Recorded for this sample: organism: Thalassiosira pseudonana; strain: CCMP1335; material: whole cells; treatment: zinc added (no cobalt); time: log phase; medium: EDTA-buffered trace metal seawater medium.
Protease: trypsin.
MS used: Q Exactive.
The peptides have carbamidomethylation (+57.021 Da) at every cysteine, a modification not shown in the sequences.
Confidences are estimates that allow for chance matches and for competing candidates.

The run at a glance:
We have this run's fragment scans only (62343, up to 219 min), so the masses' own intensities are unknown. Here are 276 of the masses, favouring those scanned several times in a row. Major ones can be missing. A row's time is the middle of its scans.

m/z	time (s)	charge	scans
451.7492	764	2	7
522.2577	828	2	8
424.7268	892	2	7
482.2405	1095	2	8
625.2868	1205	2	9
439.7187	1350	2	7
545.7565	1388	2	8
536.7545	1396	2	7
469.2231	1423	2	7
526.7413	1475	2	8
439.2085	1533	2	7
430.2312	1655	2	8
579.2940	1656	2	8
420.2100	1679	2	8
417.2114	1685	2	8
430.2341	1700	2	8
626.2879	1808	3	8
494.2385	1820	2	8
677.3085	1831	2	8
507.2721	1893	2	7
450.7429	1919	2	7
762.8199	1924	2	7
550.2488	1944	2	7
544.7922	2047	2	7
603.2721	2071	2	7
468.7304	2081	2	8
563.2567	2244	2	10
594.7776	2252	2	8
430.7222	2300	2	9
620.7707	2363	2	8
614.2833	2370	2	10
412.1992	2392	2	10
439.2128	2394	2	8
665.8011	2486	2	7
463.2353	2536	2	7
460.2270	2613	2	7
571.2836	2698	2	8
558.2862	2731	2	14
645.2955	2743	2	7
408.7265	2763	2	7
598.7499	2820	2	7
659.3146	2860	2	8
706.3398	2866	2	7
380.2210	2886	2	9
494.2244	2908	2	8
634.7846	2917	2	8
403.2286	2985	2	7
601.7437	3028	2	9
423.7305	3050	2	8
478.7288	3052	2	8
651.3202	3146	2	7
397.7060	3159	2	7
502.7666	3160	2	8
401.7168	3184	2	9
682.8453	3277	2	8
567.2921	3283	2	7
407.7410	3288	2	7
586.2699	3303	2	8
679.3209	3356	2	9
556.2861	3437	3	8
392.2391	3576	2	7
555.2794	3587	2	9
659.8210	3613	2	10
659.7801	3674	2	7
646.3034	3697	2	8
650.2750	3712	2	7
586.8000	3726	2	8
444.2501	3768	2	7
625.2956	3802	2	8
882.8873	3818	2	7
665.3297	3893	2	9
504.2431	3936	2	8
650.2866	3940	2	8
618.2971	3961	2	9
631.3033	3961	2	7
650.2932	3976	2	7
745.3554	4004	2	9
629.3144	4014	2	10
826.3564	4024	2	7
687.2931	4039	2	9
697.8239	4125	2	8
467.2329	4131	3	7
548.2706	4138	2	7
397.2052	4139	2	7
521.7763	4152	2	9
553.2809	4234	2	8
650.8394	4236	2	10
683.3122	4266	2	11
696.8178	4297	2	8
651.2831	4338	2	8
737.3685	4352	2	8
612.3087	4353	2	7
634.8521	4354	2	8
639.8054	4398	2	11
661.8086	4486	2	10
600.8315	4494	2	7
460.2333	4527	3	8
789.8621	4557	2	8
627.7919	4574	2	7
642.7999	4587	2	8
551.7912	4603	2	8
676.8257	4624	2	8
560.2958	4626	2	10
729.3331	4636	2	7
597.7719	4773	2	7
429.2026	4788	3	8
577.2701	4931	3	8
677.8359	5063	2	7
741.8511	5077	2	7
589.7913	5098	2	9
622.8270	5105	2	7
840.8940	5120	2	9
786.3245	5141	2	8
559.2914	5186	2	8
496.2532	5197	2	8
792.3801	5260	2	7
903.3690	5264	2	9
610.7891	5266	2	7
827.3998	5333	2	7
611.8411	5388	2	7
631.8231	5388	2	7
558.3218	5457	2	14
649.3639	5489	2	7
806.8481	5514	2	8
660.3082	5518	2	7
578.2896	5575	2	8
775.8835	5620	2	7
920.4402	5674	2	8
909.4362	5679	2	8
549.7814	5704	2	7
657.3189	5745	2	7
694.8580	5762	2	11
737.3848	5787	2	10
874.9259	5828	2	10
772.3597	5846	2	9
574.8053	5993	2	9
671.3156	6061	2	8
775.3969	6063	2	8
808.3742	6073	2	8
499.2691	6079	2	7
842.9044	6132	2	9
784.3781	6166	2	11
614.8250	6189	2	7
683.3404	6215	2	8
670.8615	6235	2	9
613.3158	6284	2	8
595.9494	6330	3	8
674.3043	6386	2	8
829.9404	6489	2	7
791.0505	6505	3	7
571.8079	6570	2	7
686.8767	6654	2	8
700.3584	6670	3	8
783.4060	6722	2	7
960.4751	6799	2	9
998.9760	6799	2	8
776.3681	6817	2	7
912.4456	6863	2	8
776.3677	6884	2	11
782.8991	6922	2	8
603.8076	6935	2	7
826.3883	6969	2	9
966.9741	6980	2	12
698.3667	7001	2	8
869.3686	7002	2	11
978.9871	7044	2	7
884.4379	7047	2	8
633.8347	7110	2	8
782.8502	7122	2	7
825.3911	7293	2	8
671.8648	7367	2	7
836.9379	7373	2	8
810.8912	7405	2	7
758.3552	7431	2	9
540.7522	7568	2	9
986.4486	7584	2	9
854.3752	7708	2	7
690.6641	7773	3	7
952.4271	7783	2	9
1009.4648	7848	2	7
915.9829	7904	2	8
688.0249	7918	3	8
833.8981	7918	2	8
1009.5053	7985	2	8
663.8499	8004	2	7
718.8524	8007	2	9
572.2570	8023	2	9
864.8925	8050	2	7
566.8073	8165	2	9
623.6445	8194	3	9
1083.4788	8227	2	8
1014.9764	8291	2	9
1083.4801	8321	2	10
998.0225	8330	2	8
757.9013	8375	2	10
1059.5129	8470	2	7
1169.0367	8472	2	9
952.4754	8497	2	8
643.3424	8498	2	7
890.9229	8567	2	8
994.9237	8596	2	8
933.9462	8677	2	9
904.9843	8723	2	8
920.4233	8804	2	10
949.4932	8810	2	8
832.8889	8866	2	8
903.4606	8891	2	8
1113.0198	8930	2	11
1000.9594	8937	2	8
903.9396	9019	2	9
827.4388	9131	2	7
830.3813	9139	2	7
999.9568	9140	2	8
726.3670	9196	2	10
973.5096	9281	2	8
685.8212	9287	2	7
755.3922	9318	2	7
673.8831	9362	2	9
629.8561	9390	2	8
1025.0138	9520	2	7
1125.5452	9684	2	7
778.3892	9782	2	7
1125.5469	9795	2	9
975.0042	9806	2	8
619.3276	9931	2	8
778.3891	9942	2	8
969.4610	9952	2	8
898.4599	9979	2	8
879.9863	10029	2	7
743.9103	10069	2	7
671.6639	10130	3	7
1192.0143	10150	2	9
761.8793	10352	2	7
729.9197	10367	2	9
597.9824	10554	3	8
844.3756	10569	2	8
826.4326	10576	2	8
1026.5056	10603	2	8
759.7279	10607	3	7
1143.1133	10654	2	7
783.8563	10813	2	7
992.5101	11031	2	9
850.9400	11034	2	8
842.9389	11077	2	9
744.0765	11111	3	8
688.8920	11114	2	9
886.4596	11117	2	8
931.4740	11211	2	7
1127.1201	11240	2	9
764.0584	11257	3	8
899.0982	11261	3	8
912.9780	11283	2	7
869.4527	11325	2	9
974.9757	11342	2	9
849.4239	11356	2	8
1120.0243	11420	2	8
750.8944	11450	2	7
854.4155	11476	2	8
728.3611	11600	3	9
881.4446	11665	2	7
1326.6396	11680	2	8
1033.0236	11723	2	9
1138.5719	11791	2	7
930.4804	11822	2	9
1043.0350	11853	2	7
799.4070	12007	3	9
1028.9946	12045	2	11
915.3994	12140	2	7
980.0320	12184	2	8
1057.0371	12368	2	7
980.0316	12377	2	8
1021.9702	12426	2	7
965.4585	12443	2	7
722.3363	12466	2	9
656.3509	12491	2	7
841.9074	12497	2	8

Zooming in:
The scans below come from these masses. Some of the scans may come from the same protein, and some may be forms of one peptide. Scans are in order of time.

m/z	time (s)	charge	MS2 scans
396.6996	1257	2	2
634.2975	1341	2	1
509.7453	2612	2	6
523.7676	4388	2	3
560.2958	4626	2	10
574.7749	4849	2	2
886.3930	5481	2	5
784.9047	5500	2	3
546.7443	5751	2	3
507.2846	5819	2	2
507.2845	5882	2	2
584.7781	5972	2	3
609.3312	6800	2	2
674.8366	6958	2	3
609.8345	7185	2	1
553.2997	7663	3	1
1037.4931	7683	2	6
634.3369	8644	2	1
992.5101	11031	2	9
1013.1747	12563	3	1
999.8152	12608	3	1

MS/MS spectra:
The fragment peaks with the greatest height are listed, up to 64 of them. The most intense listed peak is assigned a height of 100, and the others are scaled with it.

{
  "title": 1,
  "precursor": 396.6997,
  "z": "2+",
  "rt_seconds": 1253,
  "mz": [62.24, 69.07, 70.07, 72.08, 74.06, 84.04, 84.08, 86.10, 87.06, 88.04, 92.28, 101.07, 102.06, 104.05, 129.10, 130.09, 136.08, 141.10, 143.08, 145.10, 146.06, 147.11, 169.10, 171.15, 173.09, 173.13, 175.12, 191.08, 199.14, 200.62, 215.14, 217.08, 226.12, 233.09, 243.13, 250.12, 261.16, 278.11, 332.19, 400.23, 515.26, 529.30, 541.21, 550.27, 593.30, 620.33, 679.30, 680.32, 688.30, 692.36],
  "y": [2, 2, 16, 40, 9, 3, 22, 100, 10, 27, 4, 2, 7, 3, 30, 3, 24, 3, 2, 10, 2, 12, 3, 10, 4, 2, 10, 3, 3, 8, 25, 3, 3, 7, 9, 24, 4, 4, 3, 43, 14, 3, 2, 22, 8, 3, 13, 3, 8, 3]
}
Labelled peaks: y1 +K = 147.11 | y2 +N = 261.16 | y3 +A = 332.19 | y5 +SM = 550.27 | y6 +E = 679.30 | b2 +IE = 243.13 | y1-18 = 129.10 | y1-17 = 130.09 | a2 = 215.14 | imm(E-18) = 84.04 | imm(K-17) = 84.08 | imm(L/I) = 86.10 | imm(N) = 87.06 | imm(E) = 102.06 | imm(M) = 104.05
Proposed peptide: IESMANK, 0.95

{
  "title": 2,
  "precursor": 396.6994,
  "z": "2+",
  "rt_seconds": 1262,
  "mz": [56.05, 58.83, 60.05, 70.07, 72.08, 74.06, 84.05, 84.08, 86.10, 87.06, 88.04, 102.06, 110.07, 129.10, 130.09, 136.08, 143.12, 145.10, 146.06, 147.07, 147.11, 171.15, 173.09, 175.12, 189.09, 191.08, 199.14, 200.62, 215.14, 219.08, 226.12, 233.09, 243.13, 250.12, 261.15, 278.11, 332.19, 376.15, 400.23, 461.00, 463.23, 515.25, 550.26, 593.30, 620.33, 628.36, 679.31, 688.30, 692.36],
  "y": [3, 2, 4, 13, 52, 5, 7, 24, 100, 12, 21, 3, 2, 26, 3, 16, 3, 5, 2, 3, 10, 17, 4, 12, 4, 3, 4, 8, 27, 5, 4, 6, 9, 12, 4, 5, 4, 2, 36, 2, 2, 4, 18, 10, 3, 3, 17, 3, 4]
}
The same precursor as scan 1 and at about the same time. The peaks in common include scan 1's b2, y1, y2, y3, y5 and y6.
Labelled peaks: y1 +K = 147.11 | y2 +N = 261.15 | y3 +A = 332.19 | y4 +M = 463.23 | y5 +S = 550.26 | y6 +E = 679.31 | b2 +IE = 243.13 | y1-18 = 129.10 | y1-17 = 130.09 | a2 = 215.14 | imm(S) = 60.05 | imm(E-18) = 84.05 | imm(K-17) = 84.08 | imm(L/I) = 86.10 | imm(N) = 87.06 | imm(E) = 102.06
Proposed peptide: IESMANK, 0.99

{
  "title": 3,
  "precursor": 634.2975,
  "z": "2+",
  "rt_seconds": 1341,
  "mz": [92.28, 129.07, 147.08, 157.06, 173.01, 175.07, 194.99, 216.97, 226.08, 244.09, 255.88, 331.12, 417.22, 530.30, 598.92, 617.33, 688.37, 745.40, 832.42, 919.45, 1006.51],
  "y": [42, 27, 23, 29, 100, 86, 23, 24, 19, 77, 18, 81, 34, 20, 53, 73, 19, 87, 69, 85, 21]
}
Labelled peaks: y3 +NQR = 417.22 | y4 +L = 530.30 | y5 +S = 617.33 | y6 +A = 688.37 | y7 +G = 745.40 | y8 +S = 832.42 | y9 +S = 919.45 | y10 +S = 1006.51 | b2 +SS = 175.07 | b2-18 = 157.06 | b3-18 = 244.09 | b4-18 = 331.12 | a2 = 147.08 | GA internal = 129.07
Proposed peptide: SSSSSSGASLNQR, 0.99

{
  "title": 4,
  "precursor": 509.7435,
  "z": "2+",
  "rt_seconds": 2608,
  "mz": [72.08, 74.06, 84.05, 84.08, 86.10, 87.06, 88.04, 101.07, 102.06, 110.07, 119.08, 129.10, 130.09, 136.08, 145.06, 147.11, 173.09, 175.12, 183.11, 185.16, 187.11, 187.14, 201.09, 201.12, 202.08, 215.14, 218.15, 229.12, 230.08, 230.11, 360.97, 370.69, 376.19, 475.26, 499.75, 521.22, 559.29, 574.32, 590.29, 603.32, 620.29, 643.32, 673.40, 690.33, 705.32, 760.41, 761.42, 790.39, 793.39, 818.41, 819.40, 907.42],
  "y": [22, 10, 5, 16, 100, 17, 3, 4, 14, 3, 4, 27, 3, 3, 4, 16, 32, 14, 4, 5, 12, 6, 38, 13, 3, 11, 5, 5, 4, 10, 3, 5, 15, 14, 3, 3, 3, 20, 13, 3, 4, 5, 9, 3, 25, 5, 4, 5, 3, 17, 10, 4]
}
Labelled peaks: y1 +R = 175.12 | y4 +GSG = 376.19 | y5 +V = 475.26 | y6 +D = 590.29 | y7 +D = 705.32 | y8 +I = 818.41 | b2 +AE = 201.09 | a2 = 173.09 | GS internal = 145.06 | ID-28 internal = 201.12 | GSG internal = 202.08 | ID internal = 229.12 | imm(V) = 72.08 | imm(E-18) = 84.05 | imm(L/I) = 86.10 | imm(D) = 88.04 | imm(E) = 102.06
Proposed peptide: AEIDDVGSGR, 0.99

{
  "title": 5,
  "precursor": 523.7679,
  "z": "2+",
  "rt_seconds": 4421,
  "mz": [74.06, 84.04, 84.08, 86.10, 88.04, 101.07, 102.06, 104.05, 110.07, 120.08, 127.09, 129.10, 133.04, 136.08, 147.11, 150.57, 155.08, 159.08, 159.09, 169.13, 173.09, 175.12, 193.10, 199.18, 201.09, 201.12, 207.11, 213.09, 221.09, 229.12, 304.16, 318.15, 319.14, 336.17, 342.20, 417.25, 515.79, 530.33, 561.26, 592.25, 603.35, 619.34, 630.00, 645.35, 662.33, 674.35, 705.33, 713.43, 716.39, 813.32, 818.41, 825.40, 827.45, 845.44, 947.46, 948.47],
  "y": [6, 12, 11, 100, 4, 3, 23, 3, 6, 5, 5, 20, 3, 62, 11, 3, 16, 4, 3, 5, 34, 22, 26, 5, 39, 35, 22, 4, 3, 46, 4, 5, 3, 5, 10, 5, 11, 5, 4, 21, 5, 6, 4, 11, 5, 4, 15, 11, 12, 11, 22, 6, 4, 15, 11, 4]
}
Labelled peaks: y1 +R = 175.12 | y2 +E = 304.16 | y4 +CQ = 592.25 | y5 +L = 705.33 | y6 +L = 818.41 | y7 +E = 947.46 | b2 +VE = 229.12 | b3 +L = 342.20 | a2 = 201.12 | imm(E-18) = 84.04 | imm(L/I) = 86.10 | imm(Q) = 101.07 | imm(E) = 102.06 | imm(C(cam)) = 133.04
Proposed peptide: VELLCQER, 0.99

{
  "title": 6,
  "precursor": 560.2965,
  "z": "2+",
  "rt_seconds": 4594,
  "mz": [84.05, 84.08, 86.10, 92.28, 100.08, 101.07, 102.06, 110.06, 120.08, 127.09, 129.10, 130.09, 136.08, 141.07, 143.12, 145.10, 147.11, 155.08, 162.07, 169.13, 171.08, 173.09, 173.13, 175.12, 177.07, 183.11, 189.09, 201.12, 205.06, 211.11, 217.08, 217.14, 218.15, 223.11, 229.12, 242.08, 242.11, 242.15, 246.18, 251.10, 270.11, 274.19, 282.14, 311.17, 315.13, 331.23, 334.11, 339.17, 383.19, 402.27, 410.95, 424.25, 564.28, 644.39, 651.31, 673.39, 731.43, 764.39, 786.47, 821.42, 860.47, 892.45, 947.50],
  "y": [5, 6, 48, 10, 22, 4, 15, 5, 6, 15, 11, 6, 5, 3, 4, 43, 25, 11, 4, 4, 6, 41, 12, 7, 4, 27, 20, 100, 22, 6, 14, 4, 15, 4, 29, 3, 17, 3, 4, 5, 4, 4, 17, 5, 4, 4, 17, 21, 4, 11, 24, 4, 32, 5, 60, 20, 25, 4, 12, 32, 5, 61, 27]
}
Labelled peaks: y1 +K = 147.11 | y2 +A = 218.15 | y3 +I = 331.23 | y4 +A = 402.27 | y6 +LE = 644.39 | y7 +S = 731.43 | y8 +E = 860.47 | y9 +S = 947.50 | b2 +AT = 173.09 | y1-18 = 129.10 | y1-17 = 130.09 | y2-17 = 201.12 | b2-18 = 155.08 | b3-18 = 242.11 | a2 = 145.10 | imm(E-18) = 84.05 | imm(K-17) = 84.08 | imm(L/I) = 86.10 | imm(E) = 102.06
Proposed peptide: ATSESLEAIAK, 0.99

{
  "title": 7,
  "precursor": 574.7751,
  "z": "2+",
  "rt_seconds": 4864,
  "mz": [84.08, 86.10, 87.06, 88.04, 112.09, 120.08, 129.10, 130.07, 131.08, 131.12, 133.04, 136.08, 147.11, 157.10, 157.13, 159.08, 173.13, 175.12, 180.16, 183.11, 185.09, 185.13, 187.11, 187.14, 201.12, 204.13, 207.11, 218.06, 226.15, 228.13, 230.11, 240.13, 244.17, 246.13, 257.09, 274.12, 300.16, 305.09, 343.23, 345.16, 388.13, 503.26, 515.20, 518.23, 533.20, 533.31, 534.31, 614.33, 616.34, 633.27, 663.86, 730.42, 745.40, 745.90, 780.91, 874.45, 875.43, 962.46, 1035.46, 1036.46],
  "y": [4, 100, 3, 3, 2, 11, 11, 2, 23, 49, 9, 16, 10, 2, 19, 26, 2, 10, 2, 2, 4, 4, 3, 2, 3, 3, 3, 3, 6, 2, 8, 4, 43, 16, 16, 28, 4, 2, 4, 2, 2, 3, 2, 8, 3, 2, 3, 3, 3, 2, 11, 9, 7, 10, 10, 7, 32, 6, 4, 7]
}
Labelled peaks: y1 +K = 147.11 | y2 +P = 244.17 | y3 +V = 343.23 | y4 +C = 503.26 | y5 +L = 616.34 | y8 +GSD = 875.43 | y9 +C = 1035.46 | y9^2 = 518.23 | b2 +LC = 274.12 | b5 +GSD = 533.20 | y1-18 = 129.10 | y2-18 = 226.15 | b5-18 = 515.20 | a2 = 246.13 | CG internal = 218.06 | CGS internal = 305.09 | imm(K-17) = 84.08 | imm(L/I) = 86.10 | imm(D) = 88.04 | imm(C(cam)) = 133.04
Proposed peptide: LCGSDLCVPK, 0.99

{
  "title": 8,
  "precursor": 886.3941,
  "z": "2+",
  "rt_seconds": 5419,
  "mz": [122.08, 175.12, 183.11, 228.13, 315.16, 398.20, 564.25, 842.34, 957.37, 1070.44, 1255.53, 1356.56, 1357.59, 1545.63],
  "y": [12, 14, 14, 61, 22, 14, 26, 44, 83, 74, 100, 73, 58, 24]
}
Labelled peaks: y1 +R = 175.12 | y4 +EME = 564.25 | y6 +YD = 842.34 | y7 +D = 957.37 | y8 +I = 1070.44 | y10 +GQ = 1255.53 | y11 +T = 1356.56 | b2 +LN = 228.13 | b3 +S = 315.16 | b4-18 = 398.20
Proposed peptide: LNSTTGQIDYDEMER, 0.99

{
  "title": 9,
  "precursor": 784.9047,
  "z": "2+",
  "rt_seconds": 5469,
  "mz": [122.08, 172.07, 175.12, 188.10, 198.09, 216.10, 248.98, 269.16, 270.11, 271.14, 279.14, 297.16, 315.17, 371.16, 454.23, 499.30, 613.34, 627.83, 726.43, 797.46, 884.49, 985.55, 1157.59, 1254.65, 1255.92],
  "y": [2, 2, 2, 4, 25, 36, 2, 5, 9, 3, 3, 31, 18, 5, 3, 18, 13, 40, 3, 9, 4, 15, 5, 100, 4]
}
Labelled peaks: y1 +R = 175.12 | y5 = 499.30 | y6 +N = 613.34 | y7 +L = 726.43 | y8 +A = 797.46 | y9 +S = 884.49 | y10 +T = 985.55 | y12 +GD = 1157.59 | y13 +P = 1254.65 | y13^2 = 627.83 | b2 +NT = 216.10 | b3 +V = 315.17 | b2-18 = 198.09 | b3-18 = 297.16 | a2 = 188.10 | PGD internal = 270.11 | PGDT internal = 371.16
Proposed peptide: NTVPGDTSALNPGGIR, 0.99

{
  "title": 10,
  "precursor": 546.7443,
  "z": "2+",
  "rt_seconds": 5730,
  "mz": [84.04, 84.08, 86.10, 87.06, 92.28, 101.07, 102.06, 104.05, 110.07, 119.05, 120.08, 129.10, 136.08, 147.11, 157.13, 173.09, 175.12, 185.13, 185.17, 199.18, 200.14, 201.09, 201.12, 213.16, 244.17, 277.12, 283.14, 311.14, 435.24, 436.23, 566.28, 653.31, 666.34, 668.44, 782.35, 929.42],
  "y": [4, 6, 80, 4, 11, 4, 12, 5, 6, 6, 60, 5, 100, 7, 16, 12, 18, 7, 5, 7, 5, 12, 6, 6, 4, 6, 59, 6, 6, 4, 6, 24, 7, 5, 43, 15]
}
Labelled peaks: y1 +R = 175.12 | y3 +PY = 435.24 | y4 +M = 566.28 | y5 +S = 653.31 | y6 +E = 782.35 | y7 +F = 929.42 | b2 +YF = 311.14 | a2 = 283.14 | FE internal = 277.12 | imm(E-18) = 84.04 | imm(E) = 102.06 | imm(M) = 104.05 | imm(F) = 120.08 | imm(Y) = 136.08
Proposed peptide: YFESMPYR, 0.99

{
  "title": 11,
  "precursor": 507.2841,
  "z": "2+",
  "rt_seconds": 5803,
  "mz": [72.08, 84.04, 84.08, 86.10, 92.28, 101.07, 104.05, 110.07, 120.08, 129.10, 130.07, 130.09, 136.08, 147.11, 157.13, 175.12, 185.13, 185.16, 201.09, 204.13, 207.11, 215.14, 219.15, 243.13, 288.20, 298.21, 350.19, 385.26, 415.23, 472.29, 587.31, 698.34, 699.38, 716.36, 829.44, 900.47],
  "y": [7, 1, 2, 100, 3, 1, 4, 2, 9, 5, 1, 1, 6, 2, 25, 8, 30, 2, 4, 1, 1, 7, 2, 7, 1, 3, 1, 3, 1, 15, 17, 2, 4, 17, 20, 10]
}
Labelled peaks: y1 +R = 175.12 | y2 +L = 288.20 | y3 +P = 385.26 | y4 +S = 472.29 | y5 +D = 587.31 | y6 +E = 716.36 | y7 +L = 829.44 | y7^2 = 415.23 | y8 +A = 900.47 | b2 +IA = 185.13 | b3 +L = 298.21 | y6-18 = 698.34 | a2 = 157.13 | LE-28 internal = 215.14 | LE internal = 243.13 | imm(E-18) = 84.04 | imm(L/I) = 86.10
Proposed peptide: IALEDSPLR, 0.99

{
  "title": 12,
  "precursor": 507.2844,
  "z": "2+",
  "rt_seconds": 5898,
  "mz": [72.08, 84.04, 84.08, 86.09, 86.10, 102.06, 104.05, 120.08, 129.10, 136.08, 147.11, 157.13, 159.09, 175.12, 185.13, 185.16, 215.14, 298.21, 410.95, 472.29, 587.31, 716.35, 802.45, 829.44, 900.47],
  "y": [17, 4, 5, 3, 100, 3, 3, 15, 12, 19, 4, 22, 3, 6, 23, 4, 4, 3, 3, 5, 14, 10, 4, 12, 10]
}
Same precursor as scan 11, but 2 min later. Recurring here: that scan's b2, b3, y1, y4, y5, y6, y7 and y8.
Labelled peaks: y1 +R = 175.12 | y4 +SPL = 472.29 | y5 +D = 587.31 | y6 +E = 716.35 | y7 +L = 829.44 | y8 +A = 900.47 | b2 +IA = 185.13 | b3 +L = 298.21 | a2 = 157.13 | imm(E-18) = 84.04 | imm(L/I) = 86.10 | imm(E) = 102.06
Proposed peptide: IALEDSPLR, 0.99

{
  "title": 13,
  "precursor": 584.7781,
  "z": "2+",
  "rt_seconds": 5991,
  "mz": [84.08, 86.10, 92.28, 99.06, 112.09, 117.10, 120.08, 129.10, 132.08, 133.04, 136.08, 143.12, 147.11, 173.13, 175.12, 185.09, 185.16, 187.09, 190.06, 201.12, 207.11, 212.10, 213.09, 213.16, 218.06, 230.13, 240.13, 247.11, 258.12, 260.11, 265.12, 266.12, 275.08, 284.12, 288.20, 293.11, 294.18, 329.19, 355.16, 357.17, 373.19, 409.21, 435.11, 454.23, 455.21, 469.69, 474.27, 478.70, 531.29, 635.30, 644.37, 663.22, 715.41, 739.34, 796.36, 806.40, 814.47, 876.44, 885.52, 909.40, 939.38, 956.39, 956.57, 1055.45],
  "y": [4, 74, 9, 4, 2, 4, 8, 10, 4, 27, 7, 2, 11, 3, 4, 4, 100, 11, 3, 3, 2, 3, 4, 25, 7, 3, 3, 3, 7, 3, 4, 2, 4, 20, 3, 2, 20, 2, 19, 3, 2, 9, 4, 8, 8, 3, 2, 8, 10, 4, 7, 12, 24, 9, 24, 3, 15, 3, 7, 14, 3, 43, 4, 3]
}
Labelled peaks: y1 +K = 147.11 | y2 +F = 294.18 | y3 +D = 409.21 | y6 +GCL = 739.34 | y7 +G = 796.36 | y8 +C = 956.39 | y8^2 = 478.70 | y9 +V = 1055.45 | b2 +LV = 213.16 | b3 +C = 373.19 | y1-18 = 129.10 | y8-17 = 939.38 | y8-18^2 = 469.69 | a2 = 185.16 | CG-28 internal = 190.06 | CG internal = 218.06 | VC internal = 260.11 | CGG internal = 275.08 | CGGC internal = 435.11 | imm(K-17) = 84.08 | imm(L/I) = 86.10 | imm(F) = 120.08 | imm(C(cam)) = 133.04
Proposed peptide: LVCGGCLDFK, 0.99
Likely also present: DPAAVALGGEIR, charge 2, m/z 584.82; its peaks: y1 = 175.12 | b2 = 213.09 | b3 = 284.12 | y2 = 288.20 | b4 = 355.16 | b5 = 454.23 | y4 = 474.27 | y5 = 531.29 | y6 = 644.37 | y7 = 715.41 | y8 = 814.47 | y9 = 885.52

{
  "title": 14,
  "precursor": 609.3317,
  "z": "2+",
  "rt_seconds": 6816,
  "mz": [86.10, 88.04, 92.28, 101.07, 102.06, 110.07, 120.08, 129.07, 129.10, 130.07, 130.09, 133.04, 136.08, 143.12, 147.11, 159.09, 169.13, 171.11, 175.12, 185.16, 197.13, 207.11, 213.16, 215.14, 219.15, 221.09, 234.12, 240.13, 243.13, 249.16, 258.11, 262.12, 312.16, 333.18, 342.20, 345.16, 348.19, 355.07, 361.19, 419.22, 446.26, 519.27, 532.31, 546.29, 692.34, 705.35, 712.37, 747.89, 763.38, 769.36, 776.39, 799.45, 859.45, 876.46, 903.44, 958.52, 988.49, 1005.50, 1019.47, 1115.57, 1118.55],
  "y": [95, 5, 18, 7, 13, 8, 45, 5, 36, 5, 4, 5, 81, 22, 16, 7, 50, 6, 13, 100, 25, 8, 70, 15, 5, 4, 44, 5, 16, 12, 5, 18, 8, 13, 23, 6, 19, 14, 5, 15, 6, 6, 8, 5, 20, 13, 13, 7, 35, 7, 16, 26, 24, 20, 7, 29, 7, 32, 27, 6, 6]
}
Labelled peaks: y1 +K = 147.11 | y3 +SN = 348.19 | y4 +A = 419.22 | y5 +I = 532.31 | y6 +C = 692.34 | y7 +A = 763.38 | y8 +L = 876.46 | y9 +E = 1005.50 | b2 +VL = 213.16 | b3 +E = 342.20 | y1-18 = 129.10 | y1-17 = 130.09 | a2 = 185.16 | LE-28 internal = 215.14 | LE internal = 243.13 | LAC internal = 345.16 | imm(L/I) = 86.10 | imm(E) = 102.06 | imm(C(cam)) = 133.04
Proposed peptide: VLELACIASNK, 0.99

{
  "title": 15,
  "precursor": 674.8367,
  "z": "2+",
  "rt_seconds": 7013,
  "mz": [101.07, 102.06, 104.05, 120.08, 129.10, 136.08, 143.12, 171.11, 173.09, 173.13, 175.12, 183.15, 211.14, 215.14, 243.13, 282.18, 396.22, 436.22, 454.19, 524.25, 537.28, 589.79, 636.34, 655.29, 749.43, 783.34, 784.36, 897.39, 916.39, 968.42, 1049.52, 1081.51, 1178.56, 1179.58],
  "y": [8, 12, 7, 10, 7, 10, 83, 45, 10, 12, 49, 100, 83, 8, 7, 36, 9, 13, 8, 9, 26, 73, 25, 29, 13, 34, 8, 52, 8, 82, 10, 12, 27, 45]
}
Labelled peaks: y1 +R = 175.12 | y4 +SFD = 524.25 | y5 +M = 655.29 | y7 +GA = 783.34 | y8 +N = 897.39 | y9 +A = 968.42 | y10 +L = 1081.51 | y11 +P = 1178.56 | y11^2 = 589.79 | b2 +AV = 171.11 | a2 = 143.12 | PL-28 internal = 183.15 | PL internal = 211.14 | PLA internal = 282.18 | PLAN internal = 396.22 | imm(M) = 104.05 | imm(F) = 120.08
Proposed peptide: AVPLANGAMSFDR, 0.99

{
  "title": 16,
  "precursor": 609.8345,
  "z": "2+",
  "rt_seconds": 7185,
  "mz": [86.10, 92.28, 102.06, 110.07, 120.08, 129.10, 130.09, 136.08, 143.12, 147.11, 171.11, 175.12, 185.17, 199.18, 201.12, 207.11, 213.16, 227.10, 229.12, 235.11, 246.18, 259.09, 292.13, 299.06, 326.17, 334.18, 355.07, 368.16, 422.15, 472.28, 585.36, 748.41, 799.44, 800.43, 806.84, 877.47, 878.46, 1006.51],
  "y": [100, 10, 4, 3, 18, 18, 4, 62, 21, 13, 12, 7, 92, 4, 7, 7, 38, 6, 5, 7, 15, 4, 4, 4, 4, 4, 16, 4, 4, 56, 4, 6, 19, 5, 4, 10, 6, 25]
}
Labelled peaks: y1 +K = 147.11 | y2 +V = 246.18 | y4 +PE = 472.28 | y5 +L = 585.36 | y7 +EY = 877.47 | y8 +E = 1006.51 | b2 +LV = 213.16 | y1-18 = 129.10 | y1-17 = 130.09 | a2 = 185.17 | VE-28 internal = 201.12 | PE internal = 227.10 | VE internal = 229.12 | EE internal = 259.09 | PEV internal = 326.17 | EEY internal = 422.15 | imm(L/I) = 86.10 | imm(E) = 102.06 | imm(Y) = 136.08
Proposed peptide: LVEEYLPEVK, 0.99

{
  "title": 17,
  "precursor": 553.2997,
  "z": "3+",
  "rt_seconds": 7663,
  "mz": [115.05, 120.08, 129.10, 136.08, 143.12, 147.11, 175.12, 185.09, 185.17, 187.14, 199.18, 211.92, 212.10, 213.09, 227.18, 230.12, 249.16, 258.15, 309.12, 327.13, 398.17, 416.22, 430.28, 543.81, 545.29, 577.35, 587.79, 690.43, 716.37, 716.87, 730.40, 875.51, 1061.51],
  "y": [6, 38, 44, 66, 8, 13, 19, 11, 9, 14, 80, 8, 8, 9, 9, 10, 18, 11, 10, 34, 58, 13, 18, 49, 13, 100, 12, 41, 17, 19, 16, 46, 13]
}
Labelled peaks: y1 +R = 175.12 | y4 +PCL = 545.29 | y6 +GK = 730.40 | y9 +DSE = 1061.51 | y10^2 +I = 587.79 | y13^2 +GVT = 716.37 | b2 +II = 227.18 | a2 = 199.18 | GVT internal = 258.15 | y13^2 iso1 = 716.87
Proposed peptide: IIGVTIDSEGKPCLR, 0.85; alternatively none of these, 0.15
Likely also present: QTNAIFAAIR, charge 2, m/z 552.81; its peaks: b2 = 230.12 | y4 = 430.28 | y5 = 577.35 | y6 = 690.43 | y8 = 875.51

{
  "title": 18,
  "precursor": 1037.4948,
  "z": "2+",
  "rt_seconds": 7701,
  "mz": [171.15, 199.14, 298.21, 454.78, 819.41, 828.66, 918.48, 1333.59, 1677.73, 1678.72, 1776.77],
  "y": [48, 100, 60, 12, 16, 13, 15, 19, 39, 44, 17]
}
Labelled peaks: y7 = 819.41 | y8 +V = 918.48 | y16 = 1776.77 | b2 +VV = 199.14 | b3 +V = 298.21 | a2 = 171.15
Proposed peptide: VVVVDNDDEGNVDLDDLTK, 0.90

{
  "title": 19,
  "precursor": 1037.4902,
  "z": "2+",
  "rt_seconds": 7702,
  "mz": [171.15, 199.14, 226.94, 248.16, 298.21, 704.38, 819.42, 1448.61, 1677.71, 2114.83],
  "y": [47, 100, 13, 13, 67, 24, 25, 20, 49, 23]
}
Same precursor as scan 18 and at about the same time. Recurring here: scan 18's b2, b3 and y7.
Labelled peaks: y2 +TK = 248.16 | y6 = 704.38 | y7 +D = 819.42 | y15 = 1677.71 | b2 +VV = 199.14 | b3 +V = 298.21 | a2 = 171.15
Proposed peptide: VVVVDNDDEGNVDLDDLTK, 0.90

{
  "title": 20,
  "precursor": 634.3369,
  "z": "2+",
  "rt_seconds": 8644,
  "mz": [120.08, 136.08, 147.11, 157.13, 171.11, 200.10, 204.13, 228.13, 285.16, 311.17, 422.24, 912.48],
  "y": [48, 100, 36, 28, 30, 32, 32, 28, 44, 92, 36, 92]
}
Labelled peaks: y1 +K = 147.11 | y2 +G = 204.13 | y4 +FA = 422.24 | y8 = 912.48 | b2 +LN = 228.13 | b3 +G = 285.16 | imm(F) = 120.08 | imm(Y) = 136.08
Proposed peptide: LNGAYDVLFAGK, 0.99

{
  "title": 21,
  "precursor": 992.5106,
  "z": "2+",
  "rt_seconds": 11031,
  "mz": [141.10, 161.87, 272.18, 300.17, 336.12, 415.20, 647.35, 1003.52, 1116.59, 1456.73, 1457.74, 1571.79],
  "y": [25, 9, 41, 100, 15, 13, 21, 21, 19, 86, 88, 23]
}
Labelled peaks: y6 = 647.35 | y9 +NEI = 1003.52 | y10 +I = 1116.59 | y13 +PNE = 1456.73 | y14 +D = 1571.79 | b2 +IW = 300.17 | a2 = 272.18 | WLD internal = 415.20 | y13 iso1 = 1457.74
Proposed peptide: IWLDPNEINEISLANSR, 0.90

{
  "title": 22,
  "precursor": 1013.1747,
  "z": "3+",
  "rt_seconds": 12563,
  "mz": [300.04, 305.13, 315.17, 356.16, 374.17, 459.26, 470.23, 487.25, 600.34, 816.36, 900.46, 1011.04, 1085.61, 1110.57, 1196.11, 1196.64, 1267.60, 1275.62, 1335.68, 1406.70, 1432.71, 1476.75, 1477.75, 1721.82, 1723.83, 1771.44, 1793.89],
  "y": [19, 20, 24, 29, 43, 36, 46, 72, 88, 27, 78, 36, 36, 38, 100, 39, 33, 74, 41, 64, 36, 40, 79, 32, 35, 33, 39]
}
Labelled peaks: y6 = 600.34 | y8 +YH = 900.46 | y14 = 1476.75 | y16 +NM = 1721.82 | y24^2 = 1275.62 | y27^2 +SNI = 1432.71 | b4 = 374.17 | b5 +I = 487.25 | b4-18 = 356.16 | b5-17 = 470.23 | a5 = 459.26 | y14 iso1 = 1477.75
Proposed peptide: ATSNICTAQALLANMAASYAIYHGPEGLK at M+1, 0.90

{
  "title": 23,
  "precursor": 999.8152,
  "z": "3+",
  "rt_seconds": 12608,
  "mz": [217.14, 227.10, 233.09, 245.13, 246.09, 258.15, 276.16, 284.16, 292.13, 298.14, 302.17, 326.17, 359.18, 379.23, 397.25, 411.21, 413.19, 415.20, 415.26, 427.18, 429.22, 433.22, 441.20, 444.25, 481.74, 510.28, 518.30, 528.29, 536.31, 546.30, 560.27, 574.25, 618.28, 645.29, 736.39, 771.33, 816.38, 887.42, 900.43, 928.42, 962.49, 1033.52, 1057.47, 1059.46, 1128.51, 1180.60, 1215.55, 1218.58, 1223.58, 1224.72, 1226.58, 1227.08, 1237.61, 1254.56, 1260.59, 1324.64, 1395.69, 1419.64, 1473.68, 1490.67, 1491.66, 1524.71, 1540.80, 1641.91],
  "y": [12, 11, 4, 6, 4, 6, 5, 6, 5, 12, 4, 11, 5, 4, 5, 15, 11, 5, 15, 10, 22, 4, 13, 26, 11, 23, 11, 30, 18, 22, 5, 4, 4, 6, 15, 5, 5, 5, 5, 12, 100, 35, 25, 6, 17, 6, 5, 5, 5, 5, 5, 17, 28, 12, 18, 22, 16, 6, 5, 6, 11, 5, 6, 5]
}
Labelled peaks: y2 +EK = 276.16 | y4 +FL = 536.31 | y6 +AE = 736.39 | y7^2 +E = 433.22 | y8 +P = 962.49 | y8^2 = 481.74 | y9 +A = 1033.52 | y10 +F = 1180.60 | y11 +G = 1237.61 | y12 +S = 1324.64 | y13 +A = 1395.69 | y14 +E = 1524.71 | y22^2 = 1226.58 | b2 +LM = 245.13 | b5 +TTV = 546.30 | y2-18 = 258.15 | y4-18 = 518.30 | b4-18 = 429.22 | b5-18 = 528.29 | a2 = 217.14 | PE internal = 227.10 | MT internal = 233.09 | TTV-18 internal = 284.16 | SGF internal = 292.13 | APE internal = 298.14 | TTV internal = 302.17 | PLD internal = 326.17 | PWE internal = 413.19 | PEAE internal = 427.18 | PLDD internal = 441.20 | PEAEF internal = 574.25 | PLDDFG internal = 645.29
Proposed peptide: LMTTVPLDDFGPWEASGFAPEAEFLEK, 0.99

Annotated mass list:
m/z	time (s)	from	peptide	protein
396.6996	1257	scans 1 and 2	IESMANK	GDCP
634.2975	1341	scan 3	SSSSSSGASLNQR	Serine hydroxymethyltransferase (B5YLQ7)
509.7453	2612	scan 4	AEIDDVGSGR	GDCP
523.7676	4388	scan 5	VELLCQER	Serine hydroxymethyltransferase (B5YLQ7)
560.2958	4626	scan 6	ATSESLEAIAK	Uncharacterized protein (B8BQT6)
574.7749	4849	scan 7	LCGSDLCVPK	GDCP
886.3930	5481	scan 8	LNSTTGQIDYDEMER	Serine hydroxymethyltransferase (B5YLQ7)
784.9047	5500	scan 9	NTVPGDTSALNPGGIR	Serine hydroxymethyltransferase (B5YLQ7)
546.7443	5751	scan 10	YFESMPYR	Serine hydroxymethyltransferase (B5YLQ7)
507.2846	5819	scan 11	IALEDSPLR	GDCP
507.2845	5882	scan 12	IALEDSPLR	GDCP
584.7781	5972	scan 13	LVCGGCLDFK	Uncharacterized protein (B8BQT6)
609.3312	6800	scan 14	VLELACIASNK	Serine hydroxymethyltransferase (B5YLQ7)
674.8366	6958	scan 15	AVPLANGAMSFDR	Uncharacterized protein (B8BQT6)
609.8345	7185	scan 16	LVEEYLPEVK	Uncharacterized protein (B8BQT6)
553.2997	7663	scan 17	IIGVTIDSEGKPCLR	GDCP
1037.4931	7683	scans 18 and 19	VVVVDNDDEGNVDLDDLTK	GDCP
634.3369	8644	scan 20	LNGAYDVLFAGK	GDCP
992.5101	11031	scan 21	IWLDPNEINEISLANSR	RL19
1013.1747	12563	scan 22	ATSNICTAQALLANMAASYAIYHGPEGLK at M+1	GDCP
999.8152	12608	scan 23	LMTTVPLDDFGPWEASGFAPEAEFLEK	Uncharacterized protein (B8BQT6)

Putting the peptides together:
- Scans 1, 2, 4, 7, 11, 12, 17, 18, 19, 20 and 22: 8 peptides of Glycine cleavage system P protein (GDCP, B8BX31, Thalassiosira pseudonana). These scans cover residues 62-68, 298-312, 327-355, 614-632, 742-751, 800-811 and 884-902 of its 973 residues.
- Scans 3, 5, 8, 9, 10 and 14: 6 peptides of Serine hydroxymethyltransferase (THAPS_269942, B5YLQ7, Thalassiosira pseudonana). These scans cover residues 47-59, 126-133, 200-222 and 410-436 of its 531 residues.
- Scans 6, 13, 15, 16 and 23: 5 peptides of Uncharacterized protein (THAPSDRAFT_20812, B8BQT6, Thalassiosira pseudonana). These scans cover residues 35-47, 61-81 and 92-128 of its 148 residues.